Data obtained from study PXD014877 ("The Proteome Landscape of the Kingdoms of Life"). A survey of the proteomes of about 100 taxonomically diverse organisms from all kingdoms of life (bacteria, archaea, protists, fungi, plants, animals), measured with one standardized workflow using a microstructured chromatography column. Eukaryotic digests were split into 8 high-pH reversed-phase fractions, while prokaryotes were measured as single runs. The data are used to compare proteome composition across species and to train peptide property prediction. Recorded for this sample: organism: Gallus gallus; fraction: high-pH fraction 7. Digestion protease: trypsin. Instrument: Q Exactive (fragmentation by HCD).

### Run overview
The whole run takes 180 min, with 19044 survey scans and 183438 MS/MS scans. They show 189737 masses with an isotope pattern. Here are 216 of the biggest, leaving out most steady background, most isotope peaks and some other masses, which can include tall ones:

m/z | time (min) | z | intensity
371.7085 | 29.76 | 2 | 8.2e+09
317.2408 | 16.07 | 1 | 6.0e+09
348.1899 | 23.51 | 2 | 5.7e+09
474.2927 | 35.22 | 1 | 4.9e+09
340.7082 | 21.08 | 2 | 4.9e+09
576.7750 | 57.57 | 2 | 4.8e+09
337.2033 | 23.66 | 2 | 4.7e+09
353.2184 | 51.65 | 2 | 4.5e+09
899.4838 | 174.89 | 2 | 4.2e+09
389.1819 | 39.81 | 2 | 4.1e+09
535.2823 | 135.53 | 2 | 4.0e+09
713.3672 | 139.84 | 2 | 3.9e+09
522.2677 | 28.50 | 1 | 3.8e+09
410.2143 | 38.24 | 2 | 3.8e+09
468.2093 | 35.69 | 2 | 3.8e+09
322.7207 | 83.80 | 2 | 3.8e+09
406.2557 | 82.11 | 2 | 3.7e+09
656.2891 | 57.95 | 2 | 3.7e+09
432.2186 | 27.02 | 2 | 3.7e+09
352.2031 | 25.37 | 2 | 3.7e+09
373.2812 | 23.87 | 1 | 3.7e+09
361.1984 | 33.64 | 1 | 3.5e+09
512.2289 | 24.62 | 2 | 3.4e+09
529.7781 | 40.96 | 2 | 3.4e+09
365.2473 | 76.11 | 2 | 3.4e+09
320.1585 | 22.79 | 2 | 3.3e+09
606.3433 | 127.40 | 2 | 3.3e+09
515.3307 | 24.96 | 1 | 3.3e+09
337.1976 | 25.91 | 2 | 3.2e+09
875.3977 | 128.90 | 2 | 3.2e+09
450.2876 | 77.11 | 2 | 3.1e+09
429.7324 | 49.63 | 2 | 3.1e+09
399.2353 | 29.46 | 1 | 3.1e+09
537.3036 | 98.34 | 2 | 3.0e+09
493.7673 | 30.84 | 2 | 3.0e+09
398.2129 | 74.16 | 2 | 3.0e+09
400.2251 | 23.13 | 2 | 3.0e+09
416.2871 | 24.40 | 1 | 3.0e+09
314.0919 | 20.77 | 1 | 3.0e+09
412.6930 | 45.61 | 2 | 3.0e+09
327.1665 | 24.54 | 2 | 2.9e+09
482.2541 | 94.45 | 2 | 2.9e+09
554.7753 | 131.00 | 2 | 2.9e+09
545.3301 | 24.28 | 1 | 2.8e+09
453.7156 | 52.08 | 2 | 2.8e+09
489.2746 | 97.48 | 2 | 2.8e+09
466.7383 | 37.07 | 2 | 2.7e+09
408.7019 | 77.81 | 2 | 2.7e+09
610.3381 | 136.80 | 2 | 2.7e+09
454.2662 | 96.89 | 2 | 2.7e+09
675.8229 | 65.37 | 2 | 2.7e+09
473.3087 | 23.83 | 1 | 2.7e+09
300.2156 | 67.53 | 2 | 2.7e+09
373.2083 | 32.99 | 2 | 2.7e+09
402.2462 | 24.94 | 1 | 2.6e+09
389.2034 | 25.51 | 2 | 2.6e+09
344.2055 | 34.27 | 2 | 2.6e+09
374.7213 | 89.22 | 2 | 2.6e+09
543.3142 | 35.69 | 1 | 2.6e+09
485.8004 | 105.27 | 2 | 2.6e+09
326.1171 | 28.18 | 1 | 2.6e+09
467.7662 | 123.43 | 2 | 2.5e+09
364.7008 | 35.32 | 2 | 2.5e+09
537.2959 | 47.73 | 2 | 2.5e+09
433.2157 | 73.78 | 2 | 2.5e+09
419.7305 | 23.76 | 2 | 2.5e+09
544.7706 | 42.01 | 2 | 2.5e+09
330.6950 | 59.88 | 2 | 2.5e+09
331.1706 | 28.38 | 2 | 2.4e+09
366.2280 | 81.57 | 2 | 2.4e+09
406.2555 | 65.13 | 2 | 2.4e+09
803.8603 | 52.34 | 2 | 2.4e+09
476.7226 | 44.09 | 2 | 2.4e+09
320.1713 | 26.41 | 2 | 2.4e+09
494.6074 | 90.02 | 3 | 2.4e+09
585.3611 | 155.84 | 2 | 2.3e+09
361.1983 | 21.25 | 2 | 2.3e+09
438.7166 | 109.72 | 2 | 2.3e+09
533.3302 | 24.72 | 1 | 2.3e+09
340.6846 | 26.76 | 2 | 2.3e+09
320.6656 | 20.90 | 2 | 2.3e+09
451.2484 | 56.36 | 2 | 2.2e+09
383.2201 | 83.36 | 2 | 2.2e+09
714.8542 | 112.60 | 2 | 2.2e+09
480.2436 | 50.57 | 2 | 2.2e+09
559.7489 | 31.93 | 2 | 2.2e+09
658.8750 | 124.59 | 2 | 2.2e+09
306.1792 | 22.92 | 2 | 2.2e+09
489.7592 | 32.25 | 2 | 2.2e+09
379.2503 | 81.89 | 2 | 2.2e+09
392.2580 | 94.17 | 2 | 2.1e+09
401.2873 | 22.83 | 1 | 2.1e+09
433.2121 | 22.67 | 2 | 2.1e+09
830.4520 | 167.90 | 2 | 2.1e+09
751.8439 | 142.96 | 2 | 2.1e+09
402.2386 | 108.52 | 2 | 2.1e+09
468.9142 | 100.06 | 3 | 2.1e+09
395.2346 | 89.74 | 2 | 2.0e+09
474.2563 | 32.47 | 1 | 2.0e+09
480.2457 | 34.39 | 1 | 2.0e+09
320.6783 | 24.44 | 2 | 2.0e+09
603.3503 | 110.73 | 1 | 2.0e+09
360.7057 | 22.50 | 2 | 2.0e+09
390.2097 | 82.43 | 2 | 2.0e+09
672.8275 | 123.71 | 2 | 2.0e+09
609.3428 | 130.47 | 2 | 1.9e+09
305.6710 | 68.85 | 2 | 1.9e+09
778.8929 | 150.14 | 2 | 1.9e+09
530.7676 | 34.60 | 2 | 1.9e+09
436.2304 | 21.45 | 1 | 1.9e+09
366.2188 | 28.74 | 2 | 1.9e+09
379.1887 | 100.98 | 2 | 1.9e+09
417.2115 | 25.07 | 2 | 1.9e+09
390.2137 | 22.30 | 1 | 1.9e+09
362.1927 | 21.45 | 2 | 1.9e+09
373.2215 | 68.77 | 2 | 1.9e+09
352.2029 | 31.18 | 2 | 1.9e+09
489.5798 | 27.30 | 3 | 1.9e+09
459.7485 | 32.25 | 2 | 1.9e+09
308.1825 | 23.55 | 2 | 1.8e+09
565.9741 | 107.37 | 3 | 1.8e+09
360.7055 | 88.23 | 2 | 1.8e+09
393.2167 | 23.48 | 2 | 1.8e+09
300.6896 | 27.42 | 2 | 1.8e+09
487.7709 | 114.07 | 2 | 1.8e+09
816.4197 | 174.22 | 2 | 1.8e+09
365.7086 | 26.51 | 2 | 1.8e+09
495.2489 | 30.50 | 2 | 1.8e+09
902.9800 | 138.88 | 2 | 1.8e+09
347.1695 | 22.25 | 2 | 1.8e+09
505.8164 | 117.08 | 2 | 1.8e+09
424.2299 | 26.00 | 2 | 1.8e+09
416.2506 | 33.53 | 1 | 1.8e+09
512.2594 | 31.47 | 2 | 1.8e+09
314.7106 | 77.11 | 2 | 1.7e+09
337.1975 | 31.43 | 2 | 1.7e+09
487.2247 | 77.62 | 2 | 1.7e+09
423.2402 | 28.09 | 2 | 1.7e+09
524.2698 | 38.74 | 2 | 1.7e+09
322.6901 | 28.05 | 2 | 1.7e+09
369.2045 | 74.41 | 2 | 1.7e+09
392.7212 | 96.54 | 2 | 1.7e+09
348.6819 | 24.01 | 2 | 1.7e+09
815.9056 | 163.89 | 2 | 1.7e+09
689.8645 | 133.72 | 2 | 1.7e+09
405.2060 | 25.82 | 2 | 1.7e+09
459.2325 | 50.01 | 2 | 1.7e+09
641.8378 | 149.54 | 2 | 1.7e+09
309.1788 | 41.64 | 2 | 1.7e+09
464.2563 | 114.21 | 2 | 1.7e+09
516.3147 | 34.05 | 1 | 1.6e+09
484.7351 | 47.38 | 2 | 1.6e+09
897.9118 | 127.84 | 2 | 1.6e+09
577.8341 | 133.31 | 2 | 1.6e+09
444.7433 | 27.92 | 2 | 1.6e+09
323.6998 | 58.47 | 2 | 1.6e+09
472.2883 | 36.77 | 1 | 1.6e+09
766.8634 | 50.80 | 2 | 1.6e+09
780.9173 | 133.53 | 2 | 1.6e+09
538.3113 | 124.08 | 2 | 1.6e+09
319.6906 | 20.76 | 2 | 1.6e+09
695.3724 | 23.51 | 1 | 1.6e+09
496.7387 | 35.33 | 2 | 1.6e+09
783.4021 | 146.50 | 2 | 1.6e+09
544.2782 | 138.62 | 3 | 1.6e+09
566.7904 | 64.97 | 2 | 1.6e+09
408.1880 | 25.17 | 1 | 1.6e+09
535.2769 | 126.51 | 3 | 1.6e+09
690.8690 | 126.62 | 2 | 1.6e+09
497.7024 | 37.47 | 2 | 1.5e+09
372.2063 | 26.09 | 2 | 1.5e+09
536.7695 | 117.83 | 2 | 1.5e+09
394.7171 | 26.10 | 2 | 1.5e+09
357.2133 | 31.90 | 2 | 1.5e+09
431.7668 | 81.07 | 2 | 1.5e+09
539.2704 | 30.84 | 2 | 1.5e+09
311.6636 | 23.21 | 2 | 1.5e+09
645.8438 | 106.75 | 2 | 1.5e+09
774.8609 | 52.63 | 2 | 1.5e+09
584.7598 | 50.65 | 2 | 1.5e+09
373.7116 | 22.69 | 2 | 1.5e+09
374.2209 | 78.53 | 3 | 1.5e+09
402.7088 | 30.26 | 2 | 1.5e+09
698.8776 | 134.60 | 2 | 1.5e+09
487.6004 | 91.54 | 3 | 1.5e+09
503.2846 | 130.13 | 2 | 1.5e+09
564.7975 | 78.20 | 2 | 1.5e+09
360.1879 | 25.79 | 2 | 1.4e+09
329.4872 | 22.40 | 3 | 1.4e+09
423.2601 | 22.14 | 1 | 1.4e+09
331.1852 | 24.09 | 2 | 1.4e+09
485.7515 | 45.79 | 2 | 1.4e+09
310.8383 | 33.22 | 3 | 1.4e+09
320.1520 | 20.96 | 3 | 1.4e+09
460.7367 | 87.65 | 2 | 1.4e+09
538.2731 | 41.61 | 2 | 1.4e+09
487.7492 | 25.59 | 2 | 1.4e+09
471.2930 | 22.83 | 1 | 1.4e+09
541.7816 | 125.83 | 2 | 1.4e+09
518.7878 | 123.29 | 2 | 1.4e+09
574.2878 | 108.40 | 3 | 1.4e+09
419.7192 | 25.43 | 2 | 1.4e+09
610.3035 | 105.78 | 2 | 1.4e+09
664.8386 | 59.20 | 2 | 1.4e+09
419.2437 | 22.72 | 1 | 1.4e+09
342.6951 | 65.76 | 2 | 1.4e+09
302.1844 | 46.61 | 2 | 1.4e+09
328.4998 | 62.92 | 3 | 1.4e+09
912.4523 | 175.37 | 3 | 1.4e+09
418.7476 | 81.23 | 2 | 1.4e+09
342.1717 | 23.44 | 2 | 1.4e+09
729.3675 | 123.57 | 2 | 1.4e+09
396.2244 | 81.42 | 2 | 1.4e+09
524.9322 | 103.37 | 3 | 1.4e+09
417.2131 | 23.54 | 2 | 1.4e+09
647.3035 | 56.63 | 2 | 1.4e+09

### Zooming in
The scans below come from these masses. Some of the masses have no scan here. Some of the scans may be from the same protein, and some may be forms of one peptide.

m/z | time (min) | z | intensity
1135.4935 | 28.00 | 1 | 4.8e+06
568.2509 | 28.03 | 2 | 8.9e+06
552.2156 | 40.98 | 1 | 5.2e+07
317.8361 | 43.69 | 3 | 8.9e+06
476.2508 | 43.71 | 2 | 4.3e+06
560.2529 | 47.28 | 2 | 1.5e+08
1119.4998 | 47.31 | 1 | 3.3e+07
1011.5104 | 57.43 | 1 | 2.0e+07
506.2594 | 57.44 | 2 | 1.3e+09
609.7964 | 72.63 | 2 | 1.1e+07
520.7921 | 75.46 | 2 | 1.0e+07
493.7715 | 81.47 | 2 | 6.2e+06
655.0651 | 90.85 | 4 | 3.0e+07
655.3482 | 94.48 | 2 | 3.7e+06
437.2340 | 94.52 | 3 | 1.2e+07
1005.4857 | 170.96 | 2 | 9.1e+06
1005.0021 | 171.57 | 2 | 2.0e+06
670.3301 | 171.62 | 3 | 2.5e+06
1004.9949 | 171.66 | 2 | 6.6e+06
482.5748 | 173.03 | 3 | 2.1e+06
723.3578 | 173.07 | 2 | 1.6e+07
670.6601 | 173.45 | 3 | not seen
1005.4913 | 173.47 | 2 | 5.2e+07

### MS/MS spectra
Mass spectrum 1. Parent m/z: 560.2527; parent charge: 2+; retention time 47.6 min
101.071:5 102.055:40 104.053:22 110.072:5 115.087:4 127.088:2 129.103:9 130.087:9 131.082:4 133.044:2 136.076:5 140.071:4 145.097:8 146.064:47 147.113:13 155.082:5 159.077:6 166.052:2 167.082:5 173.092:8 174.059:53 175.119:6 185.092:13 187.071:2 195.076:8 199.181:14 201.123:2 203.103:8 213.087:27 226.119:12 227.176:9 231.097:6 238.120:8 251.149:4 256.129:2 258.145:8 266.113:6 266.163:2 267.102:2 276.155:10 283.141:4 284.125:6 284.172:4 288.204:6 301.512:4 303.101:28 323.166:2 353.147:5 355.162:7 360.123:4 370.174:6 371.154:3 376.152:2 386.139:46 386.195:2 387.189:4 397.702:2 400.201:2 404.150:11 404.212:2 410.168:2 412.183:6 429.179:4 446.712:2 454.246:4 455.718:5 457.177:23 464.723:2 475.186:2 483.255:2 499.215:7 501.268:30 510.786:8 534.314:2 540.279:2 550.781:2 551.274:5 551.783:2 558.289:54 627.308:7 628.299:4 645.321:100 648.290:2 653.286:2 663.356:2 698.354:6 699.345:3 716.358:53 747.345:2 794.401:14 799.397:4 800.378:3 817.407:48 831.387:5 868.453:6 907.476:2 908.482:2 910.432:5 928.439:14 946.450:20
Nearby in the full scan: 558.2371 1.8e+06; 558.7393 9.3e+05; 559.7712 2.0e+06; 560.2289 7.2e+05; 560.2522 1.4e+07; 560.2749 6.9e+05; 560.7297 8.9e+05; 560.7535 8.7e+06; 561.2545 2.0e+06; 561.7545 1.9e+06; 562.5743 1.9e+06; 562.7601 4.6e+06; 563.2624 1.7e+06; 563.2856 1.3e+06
Call: [Acetyl]-METASGPQEK
Conf.: 99%
Protein: Tyrosine--tRNA ligase, cytoplasmic (YARS1, Q5ZJ08)
Peak labels: 147.113 y_1; 276.155 y_2; 404.212 y_3; 501.268 y_4; 558.289 y_5; 645.321 y_6; 323.166 y_6 2+; 716.358 y_7; 817.407 y_8; 946.450 y_9; 174.059 b_1; 303.101 b_2; 404.150 b_3; 475.186 b_4; 129.103 y_1-H2O; 130.087 y_1-NH3; 258.145 y_2-H2O; 387.189 y_3-NH3; 483.255 y_4-H2O; 540.279 y_5-H2O; 627.308 y_6-H2O; 628.299 y_6-NH3; 698.354 y_7-H2O; 799.397 y_8-H2O; 800.378 y_8-NH3; 400.201 y_8-H2O 2+; 928.439 y_9-H2O; 464.723 y_9-H2O 2+; 386.139 b_3-H2O; 457.177 b_4-H2O; 146.064 a_1; 376.152 a_3; 127.088 int GP-CO; 131.082 int AS-CO; 145.097 int TA-CO; 155.082 int GP; 159.077 int AS; 173.092 int TA; 203.103 int ET-CO; 213.087 int ET-H2O; 226.119 int PQ; 231.097 int ET; 283.141 int GPQ; 355.162 int PQE; 370.174 int SGPQ; 412.183 int GPQE; 101.071 Imm-Q; 102.055 Imm-E; 104.053 Imm-M

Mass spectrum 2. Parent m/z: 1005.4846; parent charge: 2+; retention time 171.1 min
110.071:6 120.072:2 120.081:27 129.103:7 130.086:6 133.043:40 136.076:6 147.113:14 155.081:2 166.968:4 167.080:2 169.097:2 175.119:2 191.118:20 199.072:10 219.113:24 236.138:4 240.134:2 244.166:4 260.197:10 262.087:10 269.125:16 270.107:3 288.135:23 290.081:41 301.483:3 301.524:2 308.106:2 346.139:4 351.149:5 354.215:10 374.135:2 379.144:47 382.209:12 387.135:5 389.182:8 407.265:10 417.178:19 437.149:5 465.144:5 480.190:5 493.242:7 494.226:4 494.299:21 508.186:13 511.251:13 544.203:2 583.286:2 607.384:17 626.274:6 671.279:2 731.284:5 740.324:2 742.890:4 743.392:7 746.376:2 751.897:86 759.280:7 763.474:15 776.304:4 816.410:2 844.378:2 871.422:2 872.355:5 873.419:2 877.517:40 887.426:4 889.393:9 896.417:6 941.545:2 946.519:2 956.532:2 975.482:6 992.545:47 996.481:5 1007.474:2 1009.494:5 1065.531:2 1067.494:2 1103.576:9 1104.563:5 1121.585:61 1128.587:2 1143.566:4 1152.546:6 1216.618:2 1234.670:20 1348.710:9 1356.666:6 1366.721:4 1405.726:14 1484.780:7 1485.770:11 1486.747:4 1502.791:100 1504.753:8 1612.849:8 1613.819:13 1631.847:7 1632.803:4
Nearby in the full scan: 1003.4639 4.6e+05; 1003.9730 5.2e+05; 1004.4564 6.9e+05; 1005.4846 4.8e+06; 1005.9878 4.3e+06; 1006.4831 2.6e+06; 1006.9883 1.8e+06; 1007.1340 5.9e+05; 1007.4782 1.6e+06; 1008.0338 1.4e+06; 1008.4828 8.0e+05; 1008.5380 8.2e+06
Call: AFC[Carbamidomethyl]EPGNIEN[Deamidated]NGVLSFIK
Conf.: 85%
Alternative assignments: AFC[Carbamidomethyl]EPGNIENN[Deamidated]GVLSFIK - 15%
These differ only in where the modification sits.
Protein: Tyrosine--tRNA ligase, cytoplasmic (YARS1, Q5ZJ08)
Peak labels, assuming the first: 147.113 y_1; 260.197 y_2; 407.265 y_3; 494.299 y_4; 607.384 y_5; 763.474 y_7; 877.517 y_8; 992.545 y_9; 1121.585 y_10; 1234.670 y_11; 1348.710 y_12; 1405.726 y_13; 1502.791 y_14; 751.897 y_14 2+; 219.113 b_2; 379.144 b_3; 508.186 b_4; 776.304 b_7; 889.393 b_8; 129.103 y_1-H2O; 130.086 y_1-NH3; 1103.576 y_10-H2O; 1104.563 y_10-NH3; 1484.780 y_14-H2O; 1485.770 y_14-NH3; 742.890 y_14-H2O 2+; 743.392 y_14-NH3 2+; 1613.819 y_15-H2O; 887.426 y_16-H2O 2+; 759.280 b_7-NH3; 872.355 b_8-NH3; 191.118 a_2; 351.149 a_3; 480.190 a_4; 996.481 parent-H2O 2+; 155.081 int PG; 262.087 int C[Carbamidomethyl]E-CO; 269.125 int PGN; 290.081 int C[Carbamidomethyl]E; 308.106 int FC[Carbamidomethyl]; 382.209 int PGNI; 387.135 int C[Carbamidomethyl]EP; 437.149 int FC[Carbamidomethyl]E; 511.251 int PGNIE; 120.081 Imm-F; 133.043 Imm-C(cam)

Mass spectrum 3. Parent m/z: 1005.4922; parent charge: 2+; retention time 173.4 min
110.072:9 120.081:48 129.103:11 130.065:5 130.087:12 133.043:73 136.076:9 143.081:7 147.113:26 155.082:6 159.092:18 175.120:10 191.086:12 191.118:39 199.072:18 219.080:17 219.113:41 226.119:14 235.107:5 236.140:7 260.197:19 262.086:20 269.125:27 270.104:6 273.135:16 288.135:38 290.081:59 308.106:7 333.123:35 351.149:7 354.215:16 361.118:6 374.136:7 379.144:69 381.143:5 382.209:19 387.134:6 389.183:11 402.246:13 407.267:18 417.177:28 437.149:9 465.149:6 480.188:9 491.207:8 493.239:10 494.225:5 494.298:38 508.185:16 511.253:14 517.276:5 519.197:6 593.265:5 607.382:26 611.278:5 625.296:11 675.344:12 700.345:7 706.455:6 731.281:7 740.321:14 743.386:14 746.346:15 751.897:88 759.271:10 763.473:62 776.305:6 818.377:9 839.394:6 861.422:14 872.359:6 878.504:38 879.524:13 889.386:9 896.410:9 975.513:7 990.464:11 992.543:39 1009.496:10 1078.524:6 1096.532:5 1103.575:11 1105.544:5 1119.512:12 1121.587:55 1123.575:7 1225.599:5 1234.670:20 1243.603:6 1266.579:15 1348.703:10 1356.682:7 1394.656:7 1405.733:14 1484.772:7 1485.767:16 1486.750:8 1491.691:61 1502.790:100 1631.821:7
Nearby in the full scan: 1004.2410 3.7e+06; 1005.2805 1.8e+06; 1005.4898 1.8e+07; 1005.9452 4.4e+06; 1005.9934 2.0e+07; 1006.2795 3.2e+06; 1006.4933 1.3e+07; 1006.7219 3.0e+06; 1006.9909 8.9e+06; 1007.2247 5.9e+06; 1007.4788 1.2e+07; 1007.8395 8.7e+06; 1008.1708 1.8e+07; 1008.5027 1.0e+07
Same precursor as scan 2, but 2 min later. A modification may sit on another residue here, which would move the fragments between the two sites. Recurring here: that scan's y_7, y_9, y_10, y_11, y_12, y_13, y_14 and y_14 2+.
Call: AFC[Carbamidomethyl]EPGNIENN[Deamidated]GVLSFIK
Conf.: 90%
Protein: Tyrosine--tRNA ligase, cytoplasmic (YARS1, Q5ZJ08)
Peak labels: 147.113 y_1; 260.197 y_2; 407.267 y_3; 494.298 y_4; 607.382 y_5; 706.455 y_6; 763.473 y_7; 878.504 y_8; 992.543 y_9; 1121.587 y_10; 1234.670 y_11; 1348.703 y_12; 1405.733 y_13; 1502.790 y_14; 751.897 y_14 2+; 1631.821 y_15; 219.113 b_2; 379.144 b_3; 508.185 b_4; 776.305 b_7; 889.386 b_8; 129.103 y_1-H2O; 130.087 y_1-NH3; 975.513 y_9-NH3; 1103.575 y_10-H2O; 1484.772 y_14-H2O; 1485.767 y_14-NH3; 743.386 y_14-NH3 2+; 759.271 b_7-NH3; 872.359 b_8-NH3; 191.118 a_2; 351.149 a_3; 155.082 int PG; 235.107 int SF; 262.086 int C[Carbamidomethyl]E-CO; 269.125 int PGN; 290.081 int C[Carbamidomethyl]E; 308.106 int FC[Carbamidomethyl]; 382.209 int PGNI; 387.134 int C[Carbamidomethyl]EP; 437.149 int FC[Carbamidomethyl]E; 511.253 int PGNIE; 625.296 int PGNIEN; 120.081 Imm-F; 133.043 Imm-C(cam)

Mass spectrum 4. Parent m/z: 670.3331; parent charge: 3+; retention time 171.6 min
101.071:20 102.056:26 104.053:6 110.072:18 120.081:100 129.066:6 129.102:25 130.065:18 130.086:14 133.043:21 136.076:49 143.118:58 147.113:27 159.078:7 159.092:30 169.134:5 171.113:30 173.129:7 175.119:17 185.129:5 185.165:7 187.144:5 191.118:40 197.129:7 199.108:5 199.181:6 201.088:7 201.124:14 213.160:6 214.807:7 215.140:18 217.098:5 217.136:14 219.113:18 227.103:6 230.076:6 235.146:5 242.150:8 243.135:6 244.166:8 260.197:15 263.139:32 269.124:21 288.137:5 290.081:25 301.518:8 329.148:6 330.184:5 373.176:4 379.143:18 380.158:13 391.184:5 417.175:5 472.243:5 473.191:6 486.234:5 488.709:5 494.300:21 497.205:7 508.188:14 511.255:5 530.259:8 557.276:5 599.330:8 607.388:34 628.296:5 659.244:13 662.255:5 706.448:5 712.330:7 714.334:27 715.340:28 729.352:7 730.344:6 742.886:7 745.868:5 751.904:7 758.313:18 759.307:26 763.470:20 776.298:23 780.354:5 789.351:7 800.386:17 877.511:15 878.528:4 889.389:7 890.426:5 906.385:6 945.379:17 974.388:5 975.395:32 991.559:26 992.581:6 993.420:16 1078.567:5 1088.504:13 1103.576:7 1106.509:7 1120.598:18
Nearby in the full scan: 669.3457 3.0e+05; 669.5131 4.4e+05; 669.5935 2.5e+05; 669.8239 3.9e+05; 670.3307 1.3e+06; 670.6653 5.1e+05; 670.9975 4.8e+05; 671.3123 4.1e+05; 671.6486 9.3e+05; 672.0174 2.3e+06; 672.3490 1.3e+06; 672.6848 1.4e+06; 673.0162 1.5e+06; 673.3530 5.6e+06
Compared with scan 2, this peptide measures about 0.98 Da lighter. Recurring here: scan 2's b_7, b_8, y_1, y_2, y_4, y_5, y_7 and y_8. Moved by the same mass: scan 2's y_9 to 991.559, y_10 to 1120.598.
Call: AFC[Carbamidomethyl]EPGNIENNGVLSFIK
Conf.: 99%
Protein: Tyrosine--tRNA ligase, cytoplasmic (YARS1, Q5ZJ08)
Peak labels: 147.113 y_1; 260.197 y_2; 494.300 y_4; 607.388 y_5; 706.448 y_6; 763.470 y_7; 877.511 y_8; 991.559 y_9; 1120.598 y_10; 219.113 b_2; 379.143 b_3; 508.188 b_4; 662.255 b_6; 776.298 b_7; 889.389 b_8; 129.102 y_1-H2O; 130.086 y_1-NH3; 1103.576 y_10-NH3; 742.886 y_14-NH3 2+; 191.118 a_2; 269.124 int PGN; 511.255 int PGNIE; 102.056 Imm-E; 120.081 Imm-F; 133.043 Imm-C(cam)

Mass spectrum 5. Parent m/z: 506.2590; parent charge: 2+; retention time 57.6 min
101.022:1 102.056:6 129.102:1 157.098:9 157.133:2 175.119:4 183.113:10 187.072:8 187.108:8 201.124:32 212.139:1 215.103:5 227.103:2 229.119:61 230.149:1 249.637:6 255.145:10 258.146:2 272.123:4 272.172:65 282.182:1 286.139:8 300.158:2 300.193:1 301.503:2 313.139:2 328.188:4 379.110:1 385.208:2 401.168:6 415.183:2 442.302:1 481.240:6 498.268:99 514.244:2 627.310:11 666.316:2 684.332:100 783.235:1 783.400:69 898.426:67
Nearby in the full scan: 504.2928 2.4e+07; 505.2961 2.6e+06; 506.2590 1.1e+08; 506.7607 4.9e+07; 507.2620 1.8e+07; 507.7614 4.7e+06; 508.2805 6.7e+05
Call: IDVGEPEPR
Conf.: 99%
Protein: Tyrosine--tRNA ligase, cytoplasmic (YARS1, Q5ZJ08)
Peak labels: 175.119 y_1; 272.172 y_2; 498.268 y_4; 249.637 y_4 2+; 627.310 y_5; 684.332 y_6; 783.400 y_7; 898.426 y_8; 229.119 b_2; 328.188 b_3; 385.208 b_4; 255.145 y_2-NH3; 481.240 y_4-NH3; 666.316 y_6-H2O; 201.124 a_2; 300.193 a_3; 129.102 int VG-CO; 157.098 int VG; 187.072 int GE; 187.108 int DV-CO; 215.103 int DV; 227.103 int EP; 272.123 int DVG; 286.139 int VGE; 401.168 int DVGE; 102.056 Imm-E

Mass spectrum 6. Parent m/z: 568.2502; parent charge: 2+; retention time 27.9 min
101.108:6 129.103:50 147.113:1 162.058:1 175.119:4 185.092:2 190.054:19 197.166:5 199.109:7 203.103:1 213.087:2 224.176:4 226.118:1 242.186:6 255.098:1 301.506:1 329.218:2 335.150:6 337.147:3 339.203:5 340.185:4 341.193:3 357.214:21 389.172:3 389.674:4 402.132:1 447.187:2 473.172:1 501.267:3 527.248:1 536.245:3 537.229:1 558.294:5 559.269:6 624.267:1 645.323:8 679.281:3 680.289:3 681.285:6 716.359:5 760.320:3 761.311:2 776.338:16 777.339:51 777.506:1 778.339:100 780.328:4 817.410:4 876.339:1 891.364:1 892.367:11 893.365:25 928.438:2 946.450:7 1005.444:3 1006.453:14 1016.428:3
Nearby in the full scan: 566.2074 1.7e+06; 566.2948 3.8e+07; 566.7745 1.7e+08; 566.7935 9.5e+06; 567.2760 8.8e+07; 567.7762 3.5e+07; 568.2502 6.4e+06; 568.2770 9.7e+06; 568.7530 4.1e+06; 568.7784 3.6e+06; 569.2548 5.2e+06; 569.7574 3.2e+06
Relative to scan 1, this peptide measures about 15.99 Da heavier. The peaks in common include that scan's y_1, y_4, y_5, y_6, y_7, y_8 and y_9. Shifted by that mass: that scan's b_1 to 190.054.
Call: [Acetyl]-M[Oxidation]ETASGPQEK
Conf.: 90%
Protein: Tyrosine--tRNA ligase, cytoplasmic (YARS1, Q5ZJ08)
Peak labels: 147.113 y_1; 501.267 y_4; 558.294 y_5; 645.323 y_6; 716.359 y_7; 817.410 y_8; 946.450 y_9; 190.054 b_1; 129.103 y_1-H2O; 928.438 y_9-H2O; 255.098 b_2-CH4SO; 402.132 b_3-H2O; 473.172 b_4-H2O; 162.058 a_1; 101.108 Imm-K
Likely also present: KLDPGSAEC[Carbamidomethyl]R (2+, m/z 566.78): 175.119 y_1; 242.186 b_2; 335.150 y_2; 357.214 b_3; 679.281 y_6; 776.338 y_7; 891.364 y_8

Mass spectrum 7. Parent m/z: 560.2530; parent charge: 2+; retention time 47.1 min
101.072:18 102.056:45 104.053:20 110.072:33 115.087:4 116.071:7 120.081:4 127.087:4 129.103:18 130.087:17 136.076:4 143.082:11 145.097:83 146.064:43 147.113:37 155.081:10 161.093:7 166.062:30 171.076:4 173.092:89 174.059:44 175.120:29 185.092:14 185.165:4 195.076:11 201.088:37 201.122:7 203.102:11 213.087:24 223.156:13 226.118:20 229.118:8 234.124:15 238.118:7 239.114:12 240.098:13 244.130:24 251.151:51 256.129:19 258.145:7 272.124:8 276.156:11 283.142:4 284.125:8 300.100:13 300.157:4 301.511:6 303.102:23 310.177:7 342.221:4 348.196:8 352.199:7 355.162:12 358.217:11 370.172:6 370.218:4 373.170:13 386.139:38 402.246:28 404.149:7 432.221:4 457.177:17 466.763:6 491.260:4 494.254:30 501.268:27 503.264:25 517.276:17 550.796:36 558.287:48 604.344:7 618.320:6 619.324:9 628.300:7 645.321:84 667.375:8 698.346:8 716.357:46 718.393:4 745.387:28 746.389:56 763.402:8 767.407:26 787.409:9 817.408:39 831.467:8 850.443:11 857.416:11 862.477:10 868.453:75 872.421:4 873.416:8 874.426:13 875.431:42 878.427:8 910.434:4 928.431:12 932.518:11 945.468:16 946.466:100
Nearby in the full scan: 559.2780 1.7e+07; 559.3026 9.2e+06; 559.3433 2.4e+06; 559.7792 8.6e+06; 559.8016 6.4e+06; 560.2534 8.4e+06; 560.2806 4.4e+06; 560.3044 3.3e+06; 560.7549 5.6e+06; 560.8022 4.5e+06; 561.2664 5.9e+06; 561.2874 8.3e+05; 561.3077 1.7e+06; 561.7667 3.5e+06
The same precursor as scan 1. The peaks in common include that scan's b_3, y_1, y_2, y_4, y_5, y_6, y_7 and y_8.
Call: [Acetyl]-METASGPQEK
Conf.: 99%
Protein: Tyrosine--tRNA ligase, cytoplasmic (YARS1, Q5ZJ08)
Peak labels: 147.113 y_1; 276.156 y_2; 501.268 y_4; 558.287 y_5; 645.321 y_6; 716.357 y_7; 817.408 y_8; 174.059 b_1; 303.102 b_2; 404.149 b_3; 129.103 y_1-H2O; 130.087 y_1-NH3; 258.145 y_2-H2O; 628.300 y_6-NH3; 698.346 y_7-H2O; 928.431 y_9-H2O; 386.139 b_3-H2O; 457.177 b_4-H2O; 146.064 a_1; 283.142 int GPQ; 355.162 int PQE; 370.172 int SGPQ; 101.072 Imm-Q; 102.056 Imm-E; 104.053 Imm-M

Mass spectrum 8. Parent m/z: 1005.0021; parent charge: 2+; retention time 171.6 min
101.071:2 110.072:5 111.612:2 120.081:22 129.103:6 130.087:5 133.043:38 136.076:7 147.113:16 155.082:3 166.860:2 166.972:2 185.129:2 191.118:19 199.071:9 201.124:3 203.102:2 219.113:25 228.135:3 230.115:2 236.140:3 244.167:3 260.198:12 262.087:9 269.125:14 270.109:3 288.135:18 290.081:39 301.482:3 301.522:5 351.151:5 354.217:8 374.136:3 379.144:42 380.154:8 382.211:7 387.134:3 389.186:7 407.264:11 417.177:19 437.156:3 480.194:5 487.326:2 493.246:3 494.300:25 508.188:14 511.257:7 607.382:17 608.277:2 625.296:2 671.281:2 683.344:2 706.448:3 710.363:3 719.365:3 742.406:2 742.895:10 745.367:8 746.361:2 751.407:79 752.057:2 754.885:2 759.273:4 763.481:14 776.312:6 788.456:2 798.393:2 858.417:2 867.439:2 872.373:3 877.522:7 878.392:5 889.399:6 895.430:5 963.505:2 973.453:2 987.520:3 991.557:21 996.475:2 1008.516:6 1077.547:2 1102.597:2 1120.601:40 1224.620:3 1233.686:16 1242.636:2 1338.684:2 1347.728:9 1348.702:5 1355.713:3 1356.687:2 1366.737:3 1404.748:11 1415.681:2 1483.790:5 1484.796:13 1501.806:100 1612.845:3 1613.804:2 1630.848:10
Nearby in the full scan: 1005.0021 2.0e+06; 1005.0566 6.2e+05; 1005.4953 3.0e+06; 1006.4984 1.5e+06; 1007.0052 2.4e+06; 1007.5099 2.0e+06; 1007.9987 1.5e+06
Same neutral mass as scan 4, at another charge and at about the same time. Recurring here: that scan's y_2, y_4, y_5, y_6, y_7, y_8, y_9 and y_10.
Call: AFC[Carbamidomethyl]EPGNIENNGVLSFIK
Conf.: 90%
Protein: Tyrosine--tRNA ligase, cytoplasmic (YARS1, Q5ZJ08)
Peak labels: 147.113 y_1; 260.198 y_2; 407.264 y_3; 494.300 y_4; 607.382 y_5; 706.448 y_6; 763.481 y_7; 877.522 y_8; 991.557 y_9; 1120.601 y_10; 1233.686 y_11; 1347.728 y_12; 1404.748 y_13; 1501.806 y_14; 751.407 y_14 2+; 1630.848 y_15; 219.113 b_2; 379.144 b_3; 508.188 b_4; 776.312 b_7; 889.399 b_8; 129.103 y_1-H2O; 130.087 y_1-NH3; 1102.597 y_10-H2O; 1483.790 y_14-H2O; 1484.796 y_14-NH3; 742.406 y_14-H2O 2+; 742.895 y_14-NH3 2+; 1612.845 y_15-H2O; 1613.804 y_15-NH3; 759.273 b_7-NH3; 872.373 b_8-NH3; 191.118 a_2; 351.151 a_3; 480.194 a_4; 996.475 parent-NH3 2+; 155.082 int PG; 201.124 int LS; 228.135 int NI; 262.087 int C[Carbamidomethyl]E-CO; 269.125 int PGN; 290.081 int C[Carbamidomethyl]E; 382.211 int PGNI; 387.134 int C[Carbamidomethyl]EP; 625.296 int PGNIEN; 120.081 Imm-F; 133.043 Imm-C(cam)

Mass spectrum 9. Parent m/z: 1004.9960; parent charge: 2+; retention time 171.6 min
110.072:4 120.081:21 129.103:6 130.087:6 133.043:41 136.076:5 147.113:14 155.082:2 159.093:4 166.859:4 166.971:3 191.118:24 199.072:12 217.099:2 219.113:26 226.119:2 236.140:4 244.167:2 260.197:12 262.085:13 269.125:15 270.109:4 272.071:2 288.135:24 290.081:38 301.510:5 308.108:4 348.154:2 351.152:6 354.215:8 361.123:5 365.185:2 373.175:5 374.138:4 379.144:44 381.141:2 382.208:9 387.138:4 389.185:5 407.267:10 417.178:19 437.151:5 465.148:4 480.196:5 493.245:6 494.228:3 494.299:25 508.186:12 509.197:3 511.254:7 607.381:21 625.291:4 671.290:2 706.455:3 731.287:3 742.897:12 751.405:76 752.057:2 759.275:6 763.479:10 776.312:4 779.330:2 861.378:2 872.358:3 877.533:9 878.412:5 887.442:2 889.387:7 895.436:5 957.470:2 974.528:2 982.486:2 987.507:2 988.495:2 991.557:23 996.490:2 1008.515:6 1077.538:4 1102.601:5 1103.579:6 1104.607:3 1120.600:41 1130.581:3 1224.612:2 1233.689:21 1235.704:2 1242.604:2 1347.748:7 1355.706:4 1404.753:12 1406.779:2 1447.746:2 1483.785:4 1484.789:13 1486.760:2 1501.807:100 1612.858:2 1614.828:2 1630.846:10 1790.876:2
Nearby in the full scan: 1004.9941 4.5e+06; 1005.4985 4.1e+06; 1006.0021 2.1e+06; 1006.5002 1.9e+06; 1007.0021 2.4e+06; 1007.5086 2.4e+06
The same neutral mass as scan 4, in a different charge state and at about the same time. The peaks in common include that scan's y_1, y_2, y_4, y_5, y_6, y_7, y_9 and y_10.
Call: AFC[Carbamidomethyl]EPGNIENNGVLSFIK
Conf.: 99%
Protein: Tyrosine--tRNA ligase, cytoplasmic (YARS1, Q5ZJ08)
Peak labels: 147.113 y_1; 260.197 y_2; 407.267 y_3; 494.299 y_4; 607.381 y_5; 706.455 y_6; 763.479 y_7; 991.557 y_9; 1120.600 y_10; 1233.689 y_11; 1404.753 y_13; 1501.807 y_14; 751.405 y_14 2+; 1630.846 y_15; 1790.876 y_16; 219.113 b_2; 379.144 b_3; 508.186 b_4; 776.312 b_7; 889.387 b_8; 129.103 y_1-H2O; 130.087 y_1-NH3; 974.528 y_9-NH3; 1102.601 y_10-H2O; 1103.579 y_10-NH3; 1483.785 y_14-H2O; 1484.789 y_14-NH3; 742.897 y_14-NH3 2+; 759.275 b_7-NH3; 872.358 b_8-NH3; 191.118 a_2; 351.152 a_3; 996.490 parent-NH3 2+; 155.082 int PG; 262.085 int C[Carbamidomethyl]E-CO; 269.125 int PGN; 272.071 int C[Carbamidomethyl]E-H2O; 290.081 int C[Carbamidomethyl]E; 308.108 int FC[Carbamidomethyl]; 382.208 int PGNI; 437.151 int FC[Carbamidomethyl]E; 511.254 int PGNIE; 625.291 int PGNIEN; 120.081 Imm-F; 133.043 Imm-C(cam)

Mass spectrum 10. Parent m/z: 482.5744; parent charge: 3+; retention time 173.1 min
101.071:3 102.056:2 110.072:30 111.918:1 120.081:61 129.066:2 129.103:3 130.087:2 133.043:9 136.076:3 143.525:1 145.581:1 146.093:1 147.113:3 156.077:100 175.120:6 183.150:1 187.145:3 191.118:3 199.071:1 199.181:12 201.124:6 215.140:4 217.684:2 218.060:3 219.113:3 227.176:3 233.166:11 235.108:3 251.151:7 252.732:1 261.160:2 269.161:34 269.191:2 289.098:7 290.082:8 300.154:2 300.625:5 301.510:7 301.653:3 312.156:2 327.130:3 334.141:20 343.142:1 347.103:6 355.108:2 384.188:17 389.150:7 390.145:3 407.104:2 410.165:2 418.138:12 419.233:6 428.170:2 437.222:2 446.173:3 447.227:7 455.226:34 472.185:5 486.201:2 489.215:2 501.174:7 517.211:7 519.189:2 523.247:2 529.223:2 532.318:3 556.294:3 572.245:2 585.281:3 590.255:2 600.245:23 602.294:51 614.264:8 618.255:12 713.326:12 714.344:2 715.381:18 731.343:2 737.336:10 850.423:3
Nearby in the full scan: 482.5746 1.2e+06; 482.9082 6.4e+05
Call: AGC[Carbamidomethyl]EVTILFADLH
Conf.: 99%
Protein: Tyrosine--tRNA ligase, cytoplasmic (YARS1, Q5ZJ08)
Peak labels: 156.077 y_1; 269.161 y_2; 384.188 y_3; 455.226 y_4; 602.294 y_5; 301.653 y_5 2+; 715.381 y_6; 129.066 b_2; 289.098 b_3; 418.138 b_4; 517.211 b_5; 618.255 b_6; 731.343 b_7; 251.151 y_2-H2O; 437.222 y_4-H2O; 219.113 y_4-H2O 2+; 600.245 b_6-H2O; 713.326 b_7-H2O; 101.071 a_2; 390.145 a_4; 489.215 a_5; 187.145 int TI-CO; 199.181 int IL-CO; 201.124 int VT; 215.140 int TI; 218.060 int GC[Carbamidomethyl]; 227.176 int IL; 233.166 int LF-CO; 261.160 int LF; 290.082 int C[Carbamidomethyl]E; 300.154 int ADL; 334.141 int FAD; 347.103 int GC[Carbamidomethyl]E; 389.150 int C[Carbamidomethyl]EV; 446.173 int GC[Carbamidomethyl]EV; 447.227 int LFAD; 102.056 Imm-E; 110.072 Imm-H; 120.081 Imm-F; 133.043 Imm-C(cam)

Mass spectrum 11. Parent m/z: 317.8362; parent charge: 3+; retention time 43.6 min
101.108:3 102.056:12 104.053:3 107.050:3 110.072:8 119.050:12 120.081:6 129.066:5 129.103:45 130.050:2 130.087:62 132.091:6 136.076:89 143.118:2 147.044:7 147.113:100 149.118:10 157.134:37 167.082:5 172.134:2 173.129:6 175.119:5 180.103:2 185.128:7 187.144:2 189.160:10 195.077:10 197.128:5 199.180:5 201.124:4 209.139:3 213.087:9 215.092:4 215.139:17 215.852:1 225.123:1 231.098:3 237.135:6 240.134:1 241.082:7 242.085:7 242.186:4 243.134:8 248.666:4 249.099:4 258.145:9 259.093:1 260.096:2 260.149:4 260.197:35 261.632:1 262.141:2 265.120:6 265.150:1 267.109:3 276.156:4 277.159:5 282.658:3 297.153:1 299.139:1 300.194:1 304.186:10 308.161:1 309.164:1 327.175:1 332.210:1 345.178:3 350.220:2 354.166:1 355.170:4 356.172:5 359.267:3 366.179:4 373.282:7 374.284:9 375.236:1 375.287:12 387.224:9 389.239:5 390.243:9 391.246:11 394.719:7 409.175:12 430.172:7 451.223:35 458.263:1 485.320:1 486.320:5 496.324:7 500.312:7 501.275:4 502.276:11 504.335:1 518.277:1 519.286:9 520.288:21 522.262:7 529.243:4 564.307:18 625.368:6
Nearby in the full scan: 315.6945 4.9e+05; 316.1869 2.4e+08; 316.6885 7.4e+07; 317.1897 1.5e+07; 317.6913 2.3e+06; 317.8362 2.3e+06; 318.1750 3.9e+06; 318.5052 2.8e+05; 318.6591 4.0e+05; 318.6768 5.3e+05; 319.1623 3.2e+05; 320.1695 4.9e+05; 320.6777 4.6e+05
Call: YYEHVIK
Conf.: 95%
Protein: Tyrosine--tRNA ligase, cytoplasmic (YARS1, Q5ZJ08)
Peak labels: 147.113 y_1; 260.197 y_2; 359.267 y_3; 496.324 y_4; 248.666 y_4 2+; 625.368 y_5; 394.719 y_6 2+; 129.103 y_1-H2O; 130.087 y_1-NH3; 242.186 y_2-H2O; 304.186 y_5-H2O 2+; 299.139 a_2; 350.220 int HVI; 366.179 int EHV; 430.172 int YEH; 529.243 int YEHV; 101.108 Imm-K; 102.056 Imm-E; 110.072 Imm-H; 136.076 Imm-Y

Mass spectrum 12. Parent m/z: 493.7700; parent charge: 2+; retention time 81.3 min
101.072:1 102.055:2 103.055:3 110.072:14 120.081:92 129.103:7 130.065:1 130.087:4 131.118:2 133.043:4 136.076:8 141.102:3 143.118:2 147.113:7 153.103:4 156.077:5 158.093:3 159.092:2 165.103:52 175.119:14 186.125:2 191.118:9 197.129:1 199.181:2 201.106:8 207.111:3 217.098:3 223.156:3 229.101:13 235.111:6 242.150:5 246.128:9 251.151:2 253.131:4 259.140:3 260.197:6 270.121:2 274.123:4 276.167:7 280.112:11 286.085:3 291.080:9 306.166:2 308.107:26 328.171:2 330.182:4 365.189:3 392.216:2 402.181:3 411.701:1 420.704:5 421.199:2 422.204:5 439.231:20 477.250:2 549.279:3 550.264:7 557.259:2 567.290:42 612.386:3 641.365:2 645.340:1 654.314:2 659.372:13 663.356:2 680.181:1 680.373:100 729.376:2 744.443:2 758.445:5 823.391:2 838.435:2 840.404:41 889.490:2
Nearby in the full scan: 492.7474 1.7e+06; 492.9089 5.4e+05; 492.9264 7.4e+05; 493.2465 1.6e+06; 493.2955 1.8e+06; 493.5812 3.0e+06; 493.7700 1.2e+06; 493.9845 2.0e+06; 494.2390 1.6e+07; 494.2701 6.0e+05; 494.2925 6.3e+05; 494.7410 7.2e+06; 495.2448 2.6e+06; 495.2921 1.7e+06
Call: PMVPGLTGSK
Conf.: 75%
Protein: Tyrosine--tRNA ligase, cytoplasmic (YARS1, Q5ZJ08), if the peptide is right
Peak labels: 147.113 y_1; 392.216 y_4; 659.372 y_7; 758.445 y_8; 889.490 y_9; 229.101 b_2; 328.171 b_3; 129.103 y_1-H2O; 130.087 y_1-NH3; 641.365 y_7-H2O; 201.106 a_2

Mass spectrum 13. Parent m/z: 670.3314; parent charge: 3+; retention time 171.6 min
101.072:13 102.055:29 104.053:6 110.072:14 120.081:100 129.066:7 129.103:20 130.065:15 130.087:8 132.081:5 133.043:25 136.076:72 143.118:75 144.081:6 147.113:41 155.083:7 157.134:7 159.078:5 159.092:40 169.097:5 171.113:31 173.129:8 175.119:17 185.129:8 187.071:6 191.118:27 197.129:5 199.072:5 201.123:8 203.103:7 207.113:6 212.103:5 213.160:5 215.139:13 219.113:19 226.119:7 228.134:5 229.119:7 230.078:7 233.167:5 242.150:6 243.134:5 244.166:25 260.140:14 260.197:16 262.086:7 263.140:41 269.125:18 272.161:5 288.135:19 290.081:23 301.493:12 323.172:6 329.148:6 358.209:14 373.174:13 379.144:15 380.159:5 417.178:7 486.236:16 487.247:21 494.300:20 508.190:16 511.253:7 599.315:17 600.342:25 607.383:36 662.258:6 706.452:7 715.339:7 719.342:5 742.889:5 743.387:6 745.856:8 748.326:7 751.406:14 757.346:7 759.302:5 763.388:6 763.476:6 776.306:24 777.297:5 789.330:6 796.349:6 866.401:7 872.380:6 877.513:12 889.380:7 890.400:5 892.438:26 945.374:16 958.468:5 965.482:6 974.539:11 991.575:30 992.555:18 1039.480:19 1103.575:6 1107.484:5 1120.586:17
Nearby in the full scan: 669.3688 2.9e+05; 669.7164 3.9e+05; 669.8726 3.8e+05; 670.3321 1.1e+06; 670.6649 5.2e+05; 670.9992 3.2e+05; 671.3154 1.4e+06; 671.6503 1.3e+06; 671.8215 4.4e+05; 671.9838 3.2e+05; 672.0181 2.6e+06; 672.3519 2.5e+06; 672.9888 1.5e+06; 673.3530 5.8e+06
Same neutral mass as scan 9, in a different charge state and at about the same time. The peaks in common include that scan's y_2, y_4, y_5, y_6, y_7, y_9, y_10 and y_14 2+.
Call: AFC[Carbamidomethyl]EPGNIENNGVLSFIK
Conf.: 99%
Protein: Tyrosine--tRNA ligase, cytoplasmic (YARS1, Q5ZJ08)
Peak labels: 147.113 y_1; 260.197 y_2; 494.300 y_4; 607.383 y_5; 706.452 y_6; 763.476 y_7; 877.513 y_8; 991.575 y_9; 1120.586 y_10; 751.406 y_14 2+; 219.113 b_2; 379.144 b_3; 508.190 b_4; 662.258 b_6; 776.306 b_7; 889.380 b_8; 129.103 y_1-H2O; 130.087 y_1-NH3; 974.539 y_9-NH3; 1103.575 y_10-NH3; 742.889 y_14-NH3 2+; 191.118 a_2; 269.125 int PGN; 511.253 int PGNIE; 102.055 Imm-E; 120.081 Imm-F; 133.043 Imm-C(cam); 743.387 y_14-NH3 2+ isotope

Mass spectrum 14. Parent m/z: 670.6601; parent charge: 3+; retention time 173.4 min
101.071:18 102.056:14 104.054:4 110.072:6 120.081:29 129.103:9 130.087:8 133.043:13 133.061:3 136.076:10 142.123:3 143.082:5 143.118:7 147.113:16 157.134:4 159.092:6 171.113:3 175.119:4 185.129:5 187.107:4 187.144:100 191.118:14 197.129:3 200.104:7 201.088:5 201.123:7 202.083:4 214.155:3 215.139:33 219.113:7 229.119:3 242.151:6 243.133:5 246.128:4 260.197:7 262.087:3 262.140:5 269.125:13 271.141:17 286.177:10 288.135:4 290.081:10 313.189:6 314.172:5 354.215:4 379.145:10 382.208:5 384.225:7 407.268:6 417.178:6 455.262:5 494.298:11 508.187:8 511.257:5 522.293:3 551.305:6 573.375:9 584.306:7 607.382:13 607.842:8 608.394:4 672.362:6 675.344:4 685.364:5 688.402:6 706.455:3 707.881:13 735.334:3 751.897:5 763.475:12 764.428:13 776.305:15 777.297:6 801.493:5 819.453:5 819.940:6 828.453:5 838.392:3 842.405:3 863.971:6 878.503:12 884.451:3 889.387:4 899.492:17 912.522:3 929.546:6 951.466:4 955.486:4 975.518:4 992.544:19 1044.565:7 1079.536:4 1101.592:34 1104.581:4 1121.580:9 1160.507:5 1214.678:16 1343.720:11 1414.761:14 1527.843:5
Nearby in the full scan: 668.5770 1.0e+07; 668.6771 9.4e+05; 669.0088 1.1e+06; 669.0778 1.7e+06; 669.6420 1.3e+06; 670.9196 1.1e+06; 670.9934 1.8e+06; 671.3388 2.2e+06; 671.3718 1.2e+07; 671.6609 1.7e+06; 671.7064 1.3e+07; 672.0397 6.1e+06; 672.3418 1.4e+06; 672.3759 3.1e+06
The same neutral mass as scan 2, at another charge, but 2 min later. A modification may sit on another residue here, which would move the fragments between the two sites. Recurring here: scan 2's y_2, y_3, y_4, y_5, y_7, y_9, y_10 and y_14 2+.
Call: AFC[Carbamidomethyl]EPGNIENN[Deamidated]GVLSFIK
Conf.: 98%
Protein: Tyrosine--tRNA ligase, cytoplasmic (YARS1, Q5ZJ08)
Peak labels: 147.113 y_1; 260.197 y_2; 407.268 y_3; 494.298 y_4; 607.382 y_5; 706.455 y_6; 763.475 y_7; 878.503 y_8; 992.544 y_9; 1121.580 y_10; 751.897 y_14 2+; 219.113 b_2; 379.145 b_3; 508.187 b_4; 776.305 b_7; 889.387 b_8; 129.103 y_1-H2O; 130.087 y_1-NH3; 975.518 y_9-NH3; 191.118 a_2; 269.125 int PGN; 382.208 int PGNI; 102.056 Imm-E; 120.081 Imm-F; 133.043 Imm-C(cam)

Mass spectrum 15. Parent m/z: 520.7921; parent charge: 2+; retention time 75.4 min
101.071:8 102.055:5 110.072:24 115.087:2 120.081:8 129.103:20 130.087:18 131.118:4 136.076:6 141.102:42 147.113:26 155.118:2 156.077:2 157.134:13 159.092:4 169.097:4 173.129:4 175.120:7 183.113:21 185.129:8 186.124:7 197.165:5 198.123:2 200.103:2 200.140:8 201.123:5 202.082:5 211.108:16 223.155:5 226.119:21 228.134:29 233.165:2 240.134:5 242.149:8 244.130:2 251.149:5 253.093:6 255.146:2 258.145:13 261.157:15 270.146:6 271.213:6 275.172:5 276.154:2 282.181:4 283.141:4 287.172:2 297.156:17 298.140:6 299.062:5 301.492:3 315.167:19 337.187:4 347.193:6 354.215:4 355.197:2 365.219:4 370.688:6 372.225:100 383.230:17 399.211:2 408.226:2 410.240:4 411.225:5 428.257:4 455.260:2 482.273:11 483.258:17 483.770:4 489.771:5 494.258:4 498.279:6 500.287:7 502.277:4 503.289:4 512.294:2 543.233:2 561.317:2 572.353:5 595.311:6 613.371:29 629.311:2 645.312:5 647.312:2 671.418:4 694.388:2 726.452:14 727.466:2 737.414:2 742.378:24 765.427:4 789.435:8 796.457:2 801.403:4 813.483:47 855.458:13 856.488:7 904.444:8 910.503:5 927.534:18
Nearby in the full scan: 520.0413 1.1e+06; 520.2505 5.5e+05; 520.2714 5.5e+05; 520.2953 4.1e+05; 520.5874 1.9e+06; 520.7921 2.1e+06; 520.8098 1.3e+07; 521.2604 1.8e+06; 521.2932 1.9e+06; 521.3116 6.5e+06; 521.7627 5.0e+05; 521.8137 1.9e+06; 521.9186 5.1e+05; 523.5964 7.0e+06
Call: K[Carbamidomethyl]IFTFAEK
Conf.: 75%
Alternative assignments: [Carbamidomethyl]-KIFTFAEK - 10%
These differ only in where the modification sits.
Protein: Tyrosine--tRNA ligase, cytoplasmic (YARS1, Q5ZJ08)
Peak labels, assuming the first: 147.113 y_1; 276.154 y_2; 347.193 y_3; 494.258 y_4; 595.311 y_5; 742.378 y_6; 855.458 y_7; 694.388 b_5; 765.427 b_6; 129.103 y_1-H2O; 130.087 y_1-NH3; 258.145 y_2-H2O; 282.181 b_2-NH3; 271.213 a_2; 102.055 Imm-E; 120.081 Imm-F

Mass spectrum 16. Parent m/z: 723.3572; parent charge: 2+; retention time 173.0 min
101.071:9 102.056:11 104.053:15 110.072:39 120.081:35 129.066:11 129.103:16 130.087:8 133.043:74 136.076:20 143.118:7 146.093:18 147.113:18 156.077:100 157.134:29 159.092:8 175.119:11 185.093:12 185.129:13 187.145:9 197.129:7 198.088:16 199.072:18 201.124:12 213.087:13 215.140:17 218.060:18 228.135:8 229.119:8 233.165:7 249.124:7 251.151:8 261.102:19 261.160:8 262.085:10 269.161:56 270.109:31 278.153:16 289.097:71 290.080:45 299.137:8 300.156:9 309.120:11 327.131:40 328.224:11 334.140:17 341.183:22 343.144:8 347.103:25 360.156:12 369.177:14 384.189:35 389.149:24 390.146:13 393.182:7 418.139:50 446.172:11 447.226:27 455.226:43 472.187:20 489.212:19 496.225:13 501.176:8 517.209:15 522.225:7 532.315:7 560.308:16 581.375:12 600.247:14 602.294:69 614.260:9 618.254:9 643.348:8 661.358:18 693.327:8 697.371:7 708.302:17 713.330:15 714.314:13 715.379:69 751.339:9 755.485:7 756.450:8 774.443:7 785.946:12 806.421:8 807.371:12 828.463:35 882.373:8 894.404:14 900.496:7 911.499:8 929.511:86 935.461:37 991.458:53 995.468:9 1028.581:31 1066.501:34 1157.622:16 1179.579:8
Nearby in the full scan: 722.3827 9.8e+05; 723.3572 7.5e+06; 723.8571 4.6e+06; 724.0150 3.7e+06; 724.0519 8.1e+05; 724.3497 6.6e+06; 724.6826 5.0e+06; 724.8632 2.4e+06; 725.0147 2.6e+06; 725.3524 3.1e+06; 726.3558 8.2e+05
The same neutral mass as scan 10, at another charge and at about the same time. The peaks in common include scan 10's b_5, b_6, y_1, y_2, y_3, y_4, y_5 and y_6.
Call: AGC[Carbamidomethyl]EVTILFADLH
Conf.: 99%
Protein: Tyrosine--tRNA ligase, cytoplasmic (YARS1, Q5ZJ08)
Peak labels: 156.077 y_1; 269.161 y_2; 384.189 y_3; 455.226 y_4; 602.294 y_5; 715.379 y_6; 828.463 y_7; 929.511 y_8; 1028.581 y_9; 1157.622 y_10; 129.066 b_2; 289.097 b_3; 418.139 b_4; 517.209 b_5; 618.254 b_6; 251.151 y_2-H2O; 697.371 y_6-H2O; 911.499 y_8-H2O; 600.247 b_6-H2O; 713.330 b_7-H2O; 101.071 a_2; 261.102 a_3; 390.146 a_4; 489.212 a_5; 187.145 int TI-CO; 197.129 int TI-H2O; 201.124 int VT; 215.140 int TI; 218.060 int GC[Carbamidomethyl]; 229.119 int EV; 233.165 int LF-CO; 261.160 int LF; 262.085 int C[Carbamidomethyl]E-CO; 290.080 int C[Carbamidomethyl]E; 300.156 int ADL; 328.224 int TIL; 334.140 int FAD; 347.103 int GC[Carbamidomethyl]E; 389.149 int C[Carbamidomethyl]EV; 446.172 int GC[Carbamidomethyl]EV; 447.226 int LFAD; 102.056 Imm-E; 110.072 Imm-H; 120.081 Imm-F; 133.043 Imm-C(cam)

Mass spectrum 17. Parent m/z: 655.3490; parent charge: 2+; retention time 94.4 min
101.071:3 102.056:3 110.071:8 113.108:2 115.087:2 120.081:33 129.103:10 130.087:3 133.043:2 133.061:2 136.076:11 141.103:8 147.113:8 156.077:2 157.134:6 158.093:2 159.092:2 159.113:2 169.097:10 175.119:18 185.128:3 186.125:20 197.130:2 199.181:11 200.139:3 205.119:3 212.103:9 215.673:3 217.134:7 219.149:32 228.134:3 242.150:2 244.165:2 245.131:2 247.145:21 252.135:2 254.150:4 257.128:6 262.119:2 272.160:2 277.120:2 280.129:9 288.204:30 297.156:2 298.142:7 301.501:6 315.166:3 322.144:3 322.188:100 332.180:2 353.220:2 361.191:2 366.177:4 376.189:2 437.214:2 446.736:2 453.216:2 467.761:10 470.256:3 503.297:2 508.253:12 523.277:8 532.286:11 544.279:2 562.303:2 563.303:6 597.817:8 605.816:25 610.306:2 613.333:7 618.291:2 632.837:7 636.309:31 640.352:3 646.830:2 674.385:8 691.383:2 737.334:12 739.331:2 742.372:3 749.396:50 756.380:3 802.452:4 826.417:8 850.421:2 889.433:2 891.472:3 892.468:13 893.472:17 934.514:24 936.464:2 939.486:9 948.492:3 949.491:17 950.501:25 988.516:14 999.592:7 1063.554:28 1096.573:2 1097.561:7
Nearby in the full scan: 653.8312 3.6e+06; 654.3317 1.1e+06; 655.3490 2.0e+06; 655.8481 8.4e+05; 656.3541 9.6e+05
Call: VFEK[Carbamidomethyl]LQADFR
Conf.: 90%
Protein: Tyrosine--tRNA ligase, cytoplasmic (YARS1, Q5ZJ08)
Peak labels: 175.119 y_1; 322.188 y_2; 437.214 y_3; 508.253 y_4; 636.309 y_5; 749.396 y_6; 934.514 y_7; 467.761 y_7 2+; 1063.554 y_8; 532.286 y_8 2+; 605.816 y_9 2+; 247.145 b_2; 376.189 b_3; 674.385 b_5; 802.452 b_6; 988.516 b_8; 158.093 y_1-NH3; 523.277 y_8-H2O 2+; 544.279 b_4-NH3; 219.149 a_2; 646.830 parent-NH3 2+; 242.150 int LQ; 277.120 int FE; 297.156 int EK[Carbamidomethyl]-H2O; 315.166 int EK[Carbamidomethyl]; 101.071 Imm-Q; 102.056 Imm-E; 120.081 Imm-F

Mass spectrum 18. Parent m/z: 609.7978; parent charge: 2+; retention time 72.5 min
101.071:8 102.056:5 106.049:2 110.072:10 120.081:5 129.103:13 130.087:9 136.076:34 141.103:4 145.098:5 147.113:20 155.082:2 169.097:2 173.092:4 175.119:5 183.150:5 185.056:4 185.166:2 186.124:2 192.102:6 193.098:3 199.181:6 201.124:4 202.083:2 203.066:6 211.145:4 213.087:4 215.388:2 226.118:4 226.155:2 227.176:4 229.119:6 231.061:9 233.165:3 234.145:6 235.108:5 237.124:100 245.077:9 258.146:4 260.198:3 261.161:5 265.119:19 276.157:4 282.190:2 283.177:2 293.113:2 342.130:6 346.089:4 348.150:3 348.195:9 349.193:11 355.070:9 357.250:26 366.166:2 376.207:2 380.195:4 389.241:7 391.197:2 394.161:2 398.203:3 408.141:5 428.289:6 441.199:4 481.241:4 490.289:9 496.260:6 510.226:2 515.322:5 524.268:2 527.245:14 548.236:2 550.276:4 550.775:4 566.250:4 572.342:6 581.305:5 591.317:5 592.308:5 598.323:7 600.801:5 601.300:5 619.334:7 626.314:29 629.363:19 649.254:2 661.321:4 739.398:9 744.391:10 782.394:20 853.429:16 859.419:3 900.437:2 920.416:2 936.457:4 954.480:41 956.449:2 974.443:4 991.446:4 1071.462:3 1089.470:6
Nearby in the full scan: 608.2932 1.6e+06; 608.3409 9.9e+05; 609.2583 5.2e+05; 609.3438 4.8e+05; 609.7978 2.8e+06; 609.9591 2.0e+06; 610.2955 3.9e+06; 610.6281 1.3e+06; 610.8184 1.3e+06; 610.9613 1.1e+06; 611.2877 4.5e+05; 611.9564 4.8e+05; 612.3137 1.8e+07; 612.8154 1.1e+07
Call: TYTAYETLEK
Conf.: 99%
Protein: Tyrosine--tRNA ligase, cytoplasmic (YARS1, Q5ZJ08)
Peak labels: 147.113 y_1; 276.157 y_2; 389.241 y_3; 490.289 y_4; 619.334 y_5; 782.394 y_6; 853.429 y_7; 954.480 y_8; 265.119 b_2; 366.166 b_3; 129.103 y_1-H2O; 130.087 y_1-NH3; 258.146 y_2-H2O; 550.276 y_9-H2O 2+; 237.124 a_2; 145.098 int TA-CO; 155.082 int TA-H2O; 173.092 int TA; 235.108 int AY; 293.113 int YE; 394.161 int YET; 102.056 Imm-E; 136.076 Imm-Y; 550.775 y_9-H2O 2+ isotope

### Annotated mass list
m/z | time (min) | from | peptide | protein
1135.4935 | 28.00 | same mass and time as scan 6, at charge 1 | [Acetyl]-M[Oxidation]ETASGPQEK | YARS1
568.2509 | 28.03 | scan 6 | [Acetyl]-M[Oxidation]ETASGPQEK | YARS1
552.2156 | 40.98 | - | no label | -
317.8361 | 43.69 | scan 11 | YYEHVIK | YARS1
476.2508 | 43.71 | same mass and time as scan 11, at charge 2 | YYEHVIK | YARS1
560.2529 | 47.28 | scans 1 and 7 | [Acetyl]-METASGPQEK | YARS1
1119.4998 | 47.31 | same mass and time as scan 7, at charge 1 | [Acetyl]-METASGPQEK | YARS1
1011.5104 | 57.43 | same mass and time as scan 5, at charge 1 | IDVGEPEPR | YARS1
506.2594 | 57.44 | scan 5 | IDVGEPEPR | YARS1
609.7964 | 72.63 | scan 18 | TYTAYETLEK | YARS1
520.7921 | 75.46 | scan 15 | K[Carbamidomethyl]IFTFAEK (site uncertain) | YARS1
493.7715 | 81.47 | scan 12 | PMVPGLTGSK (uncertain) | YARS1, if the peptide is right
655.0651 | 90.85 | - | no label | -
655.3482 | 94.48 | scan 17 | VFEK[Carbamidomethyl]LQADFR | YARS1
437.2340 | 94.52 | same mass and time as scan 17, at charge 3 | VFEK[Carbamidomethyl]LQADFR | YARS1
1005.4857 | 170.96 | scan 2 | AFC[Carbamidomethyl]EPGNIEN[Deamidated]NGVLSFIK (site uncertain) | YARS1
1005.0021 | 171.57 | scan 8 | AFC[Carbamidomethyl]EPGNIENNGVLSFIK | YARS1
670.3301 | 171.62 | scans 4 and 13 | AFC[Carbamidomethyl]EPGNIENNGVLSFIK | YARS1
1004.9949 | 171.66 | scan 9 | AFC[Carbamidomethyl]EPGNIENNGVLSFIK | YARS1
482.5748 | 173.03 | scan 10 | AGC[Carbamidomethyl]EVTILFADLH | YARS1
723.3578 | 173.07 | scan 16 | AGC[Carbamidomethyl]EVTILFADLH | YARS1
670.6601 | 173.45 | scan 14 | AFC[Carbamidomethyl]EPGNIENN[Deamidated]GVLSFIK | YARS1
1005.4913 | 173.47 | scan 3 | AFC[Carbamidomethyl]EPGNIENN[Deamidated]GVLSFIK | YARS1

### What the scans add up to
- Scans 1, 2, 3, 4, 5, 6, 7, 8, 9, 10, 11, 13, 14, 15, 16, 17 and 18: 8 peptides of Tyrosine--tRNA ligase, cytoplasmic (YARS1, Q5ZJ08). These scans cover residues 1-10, 65-77, 96-102, 190-197, 248-265, 288-297, 391-399 and 486-495 of its 527 residues. Scan 12 may belong here too.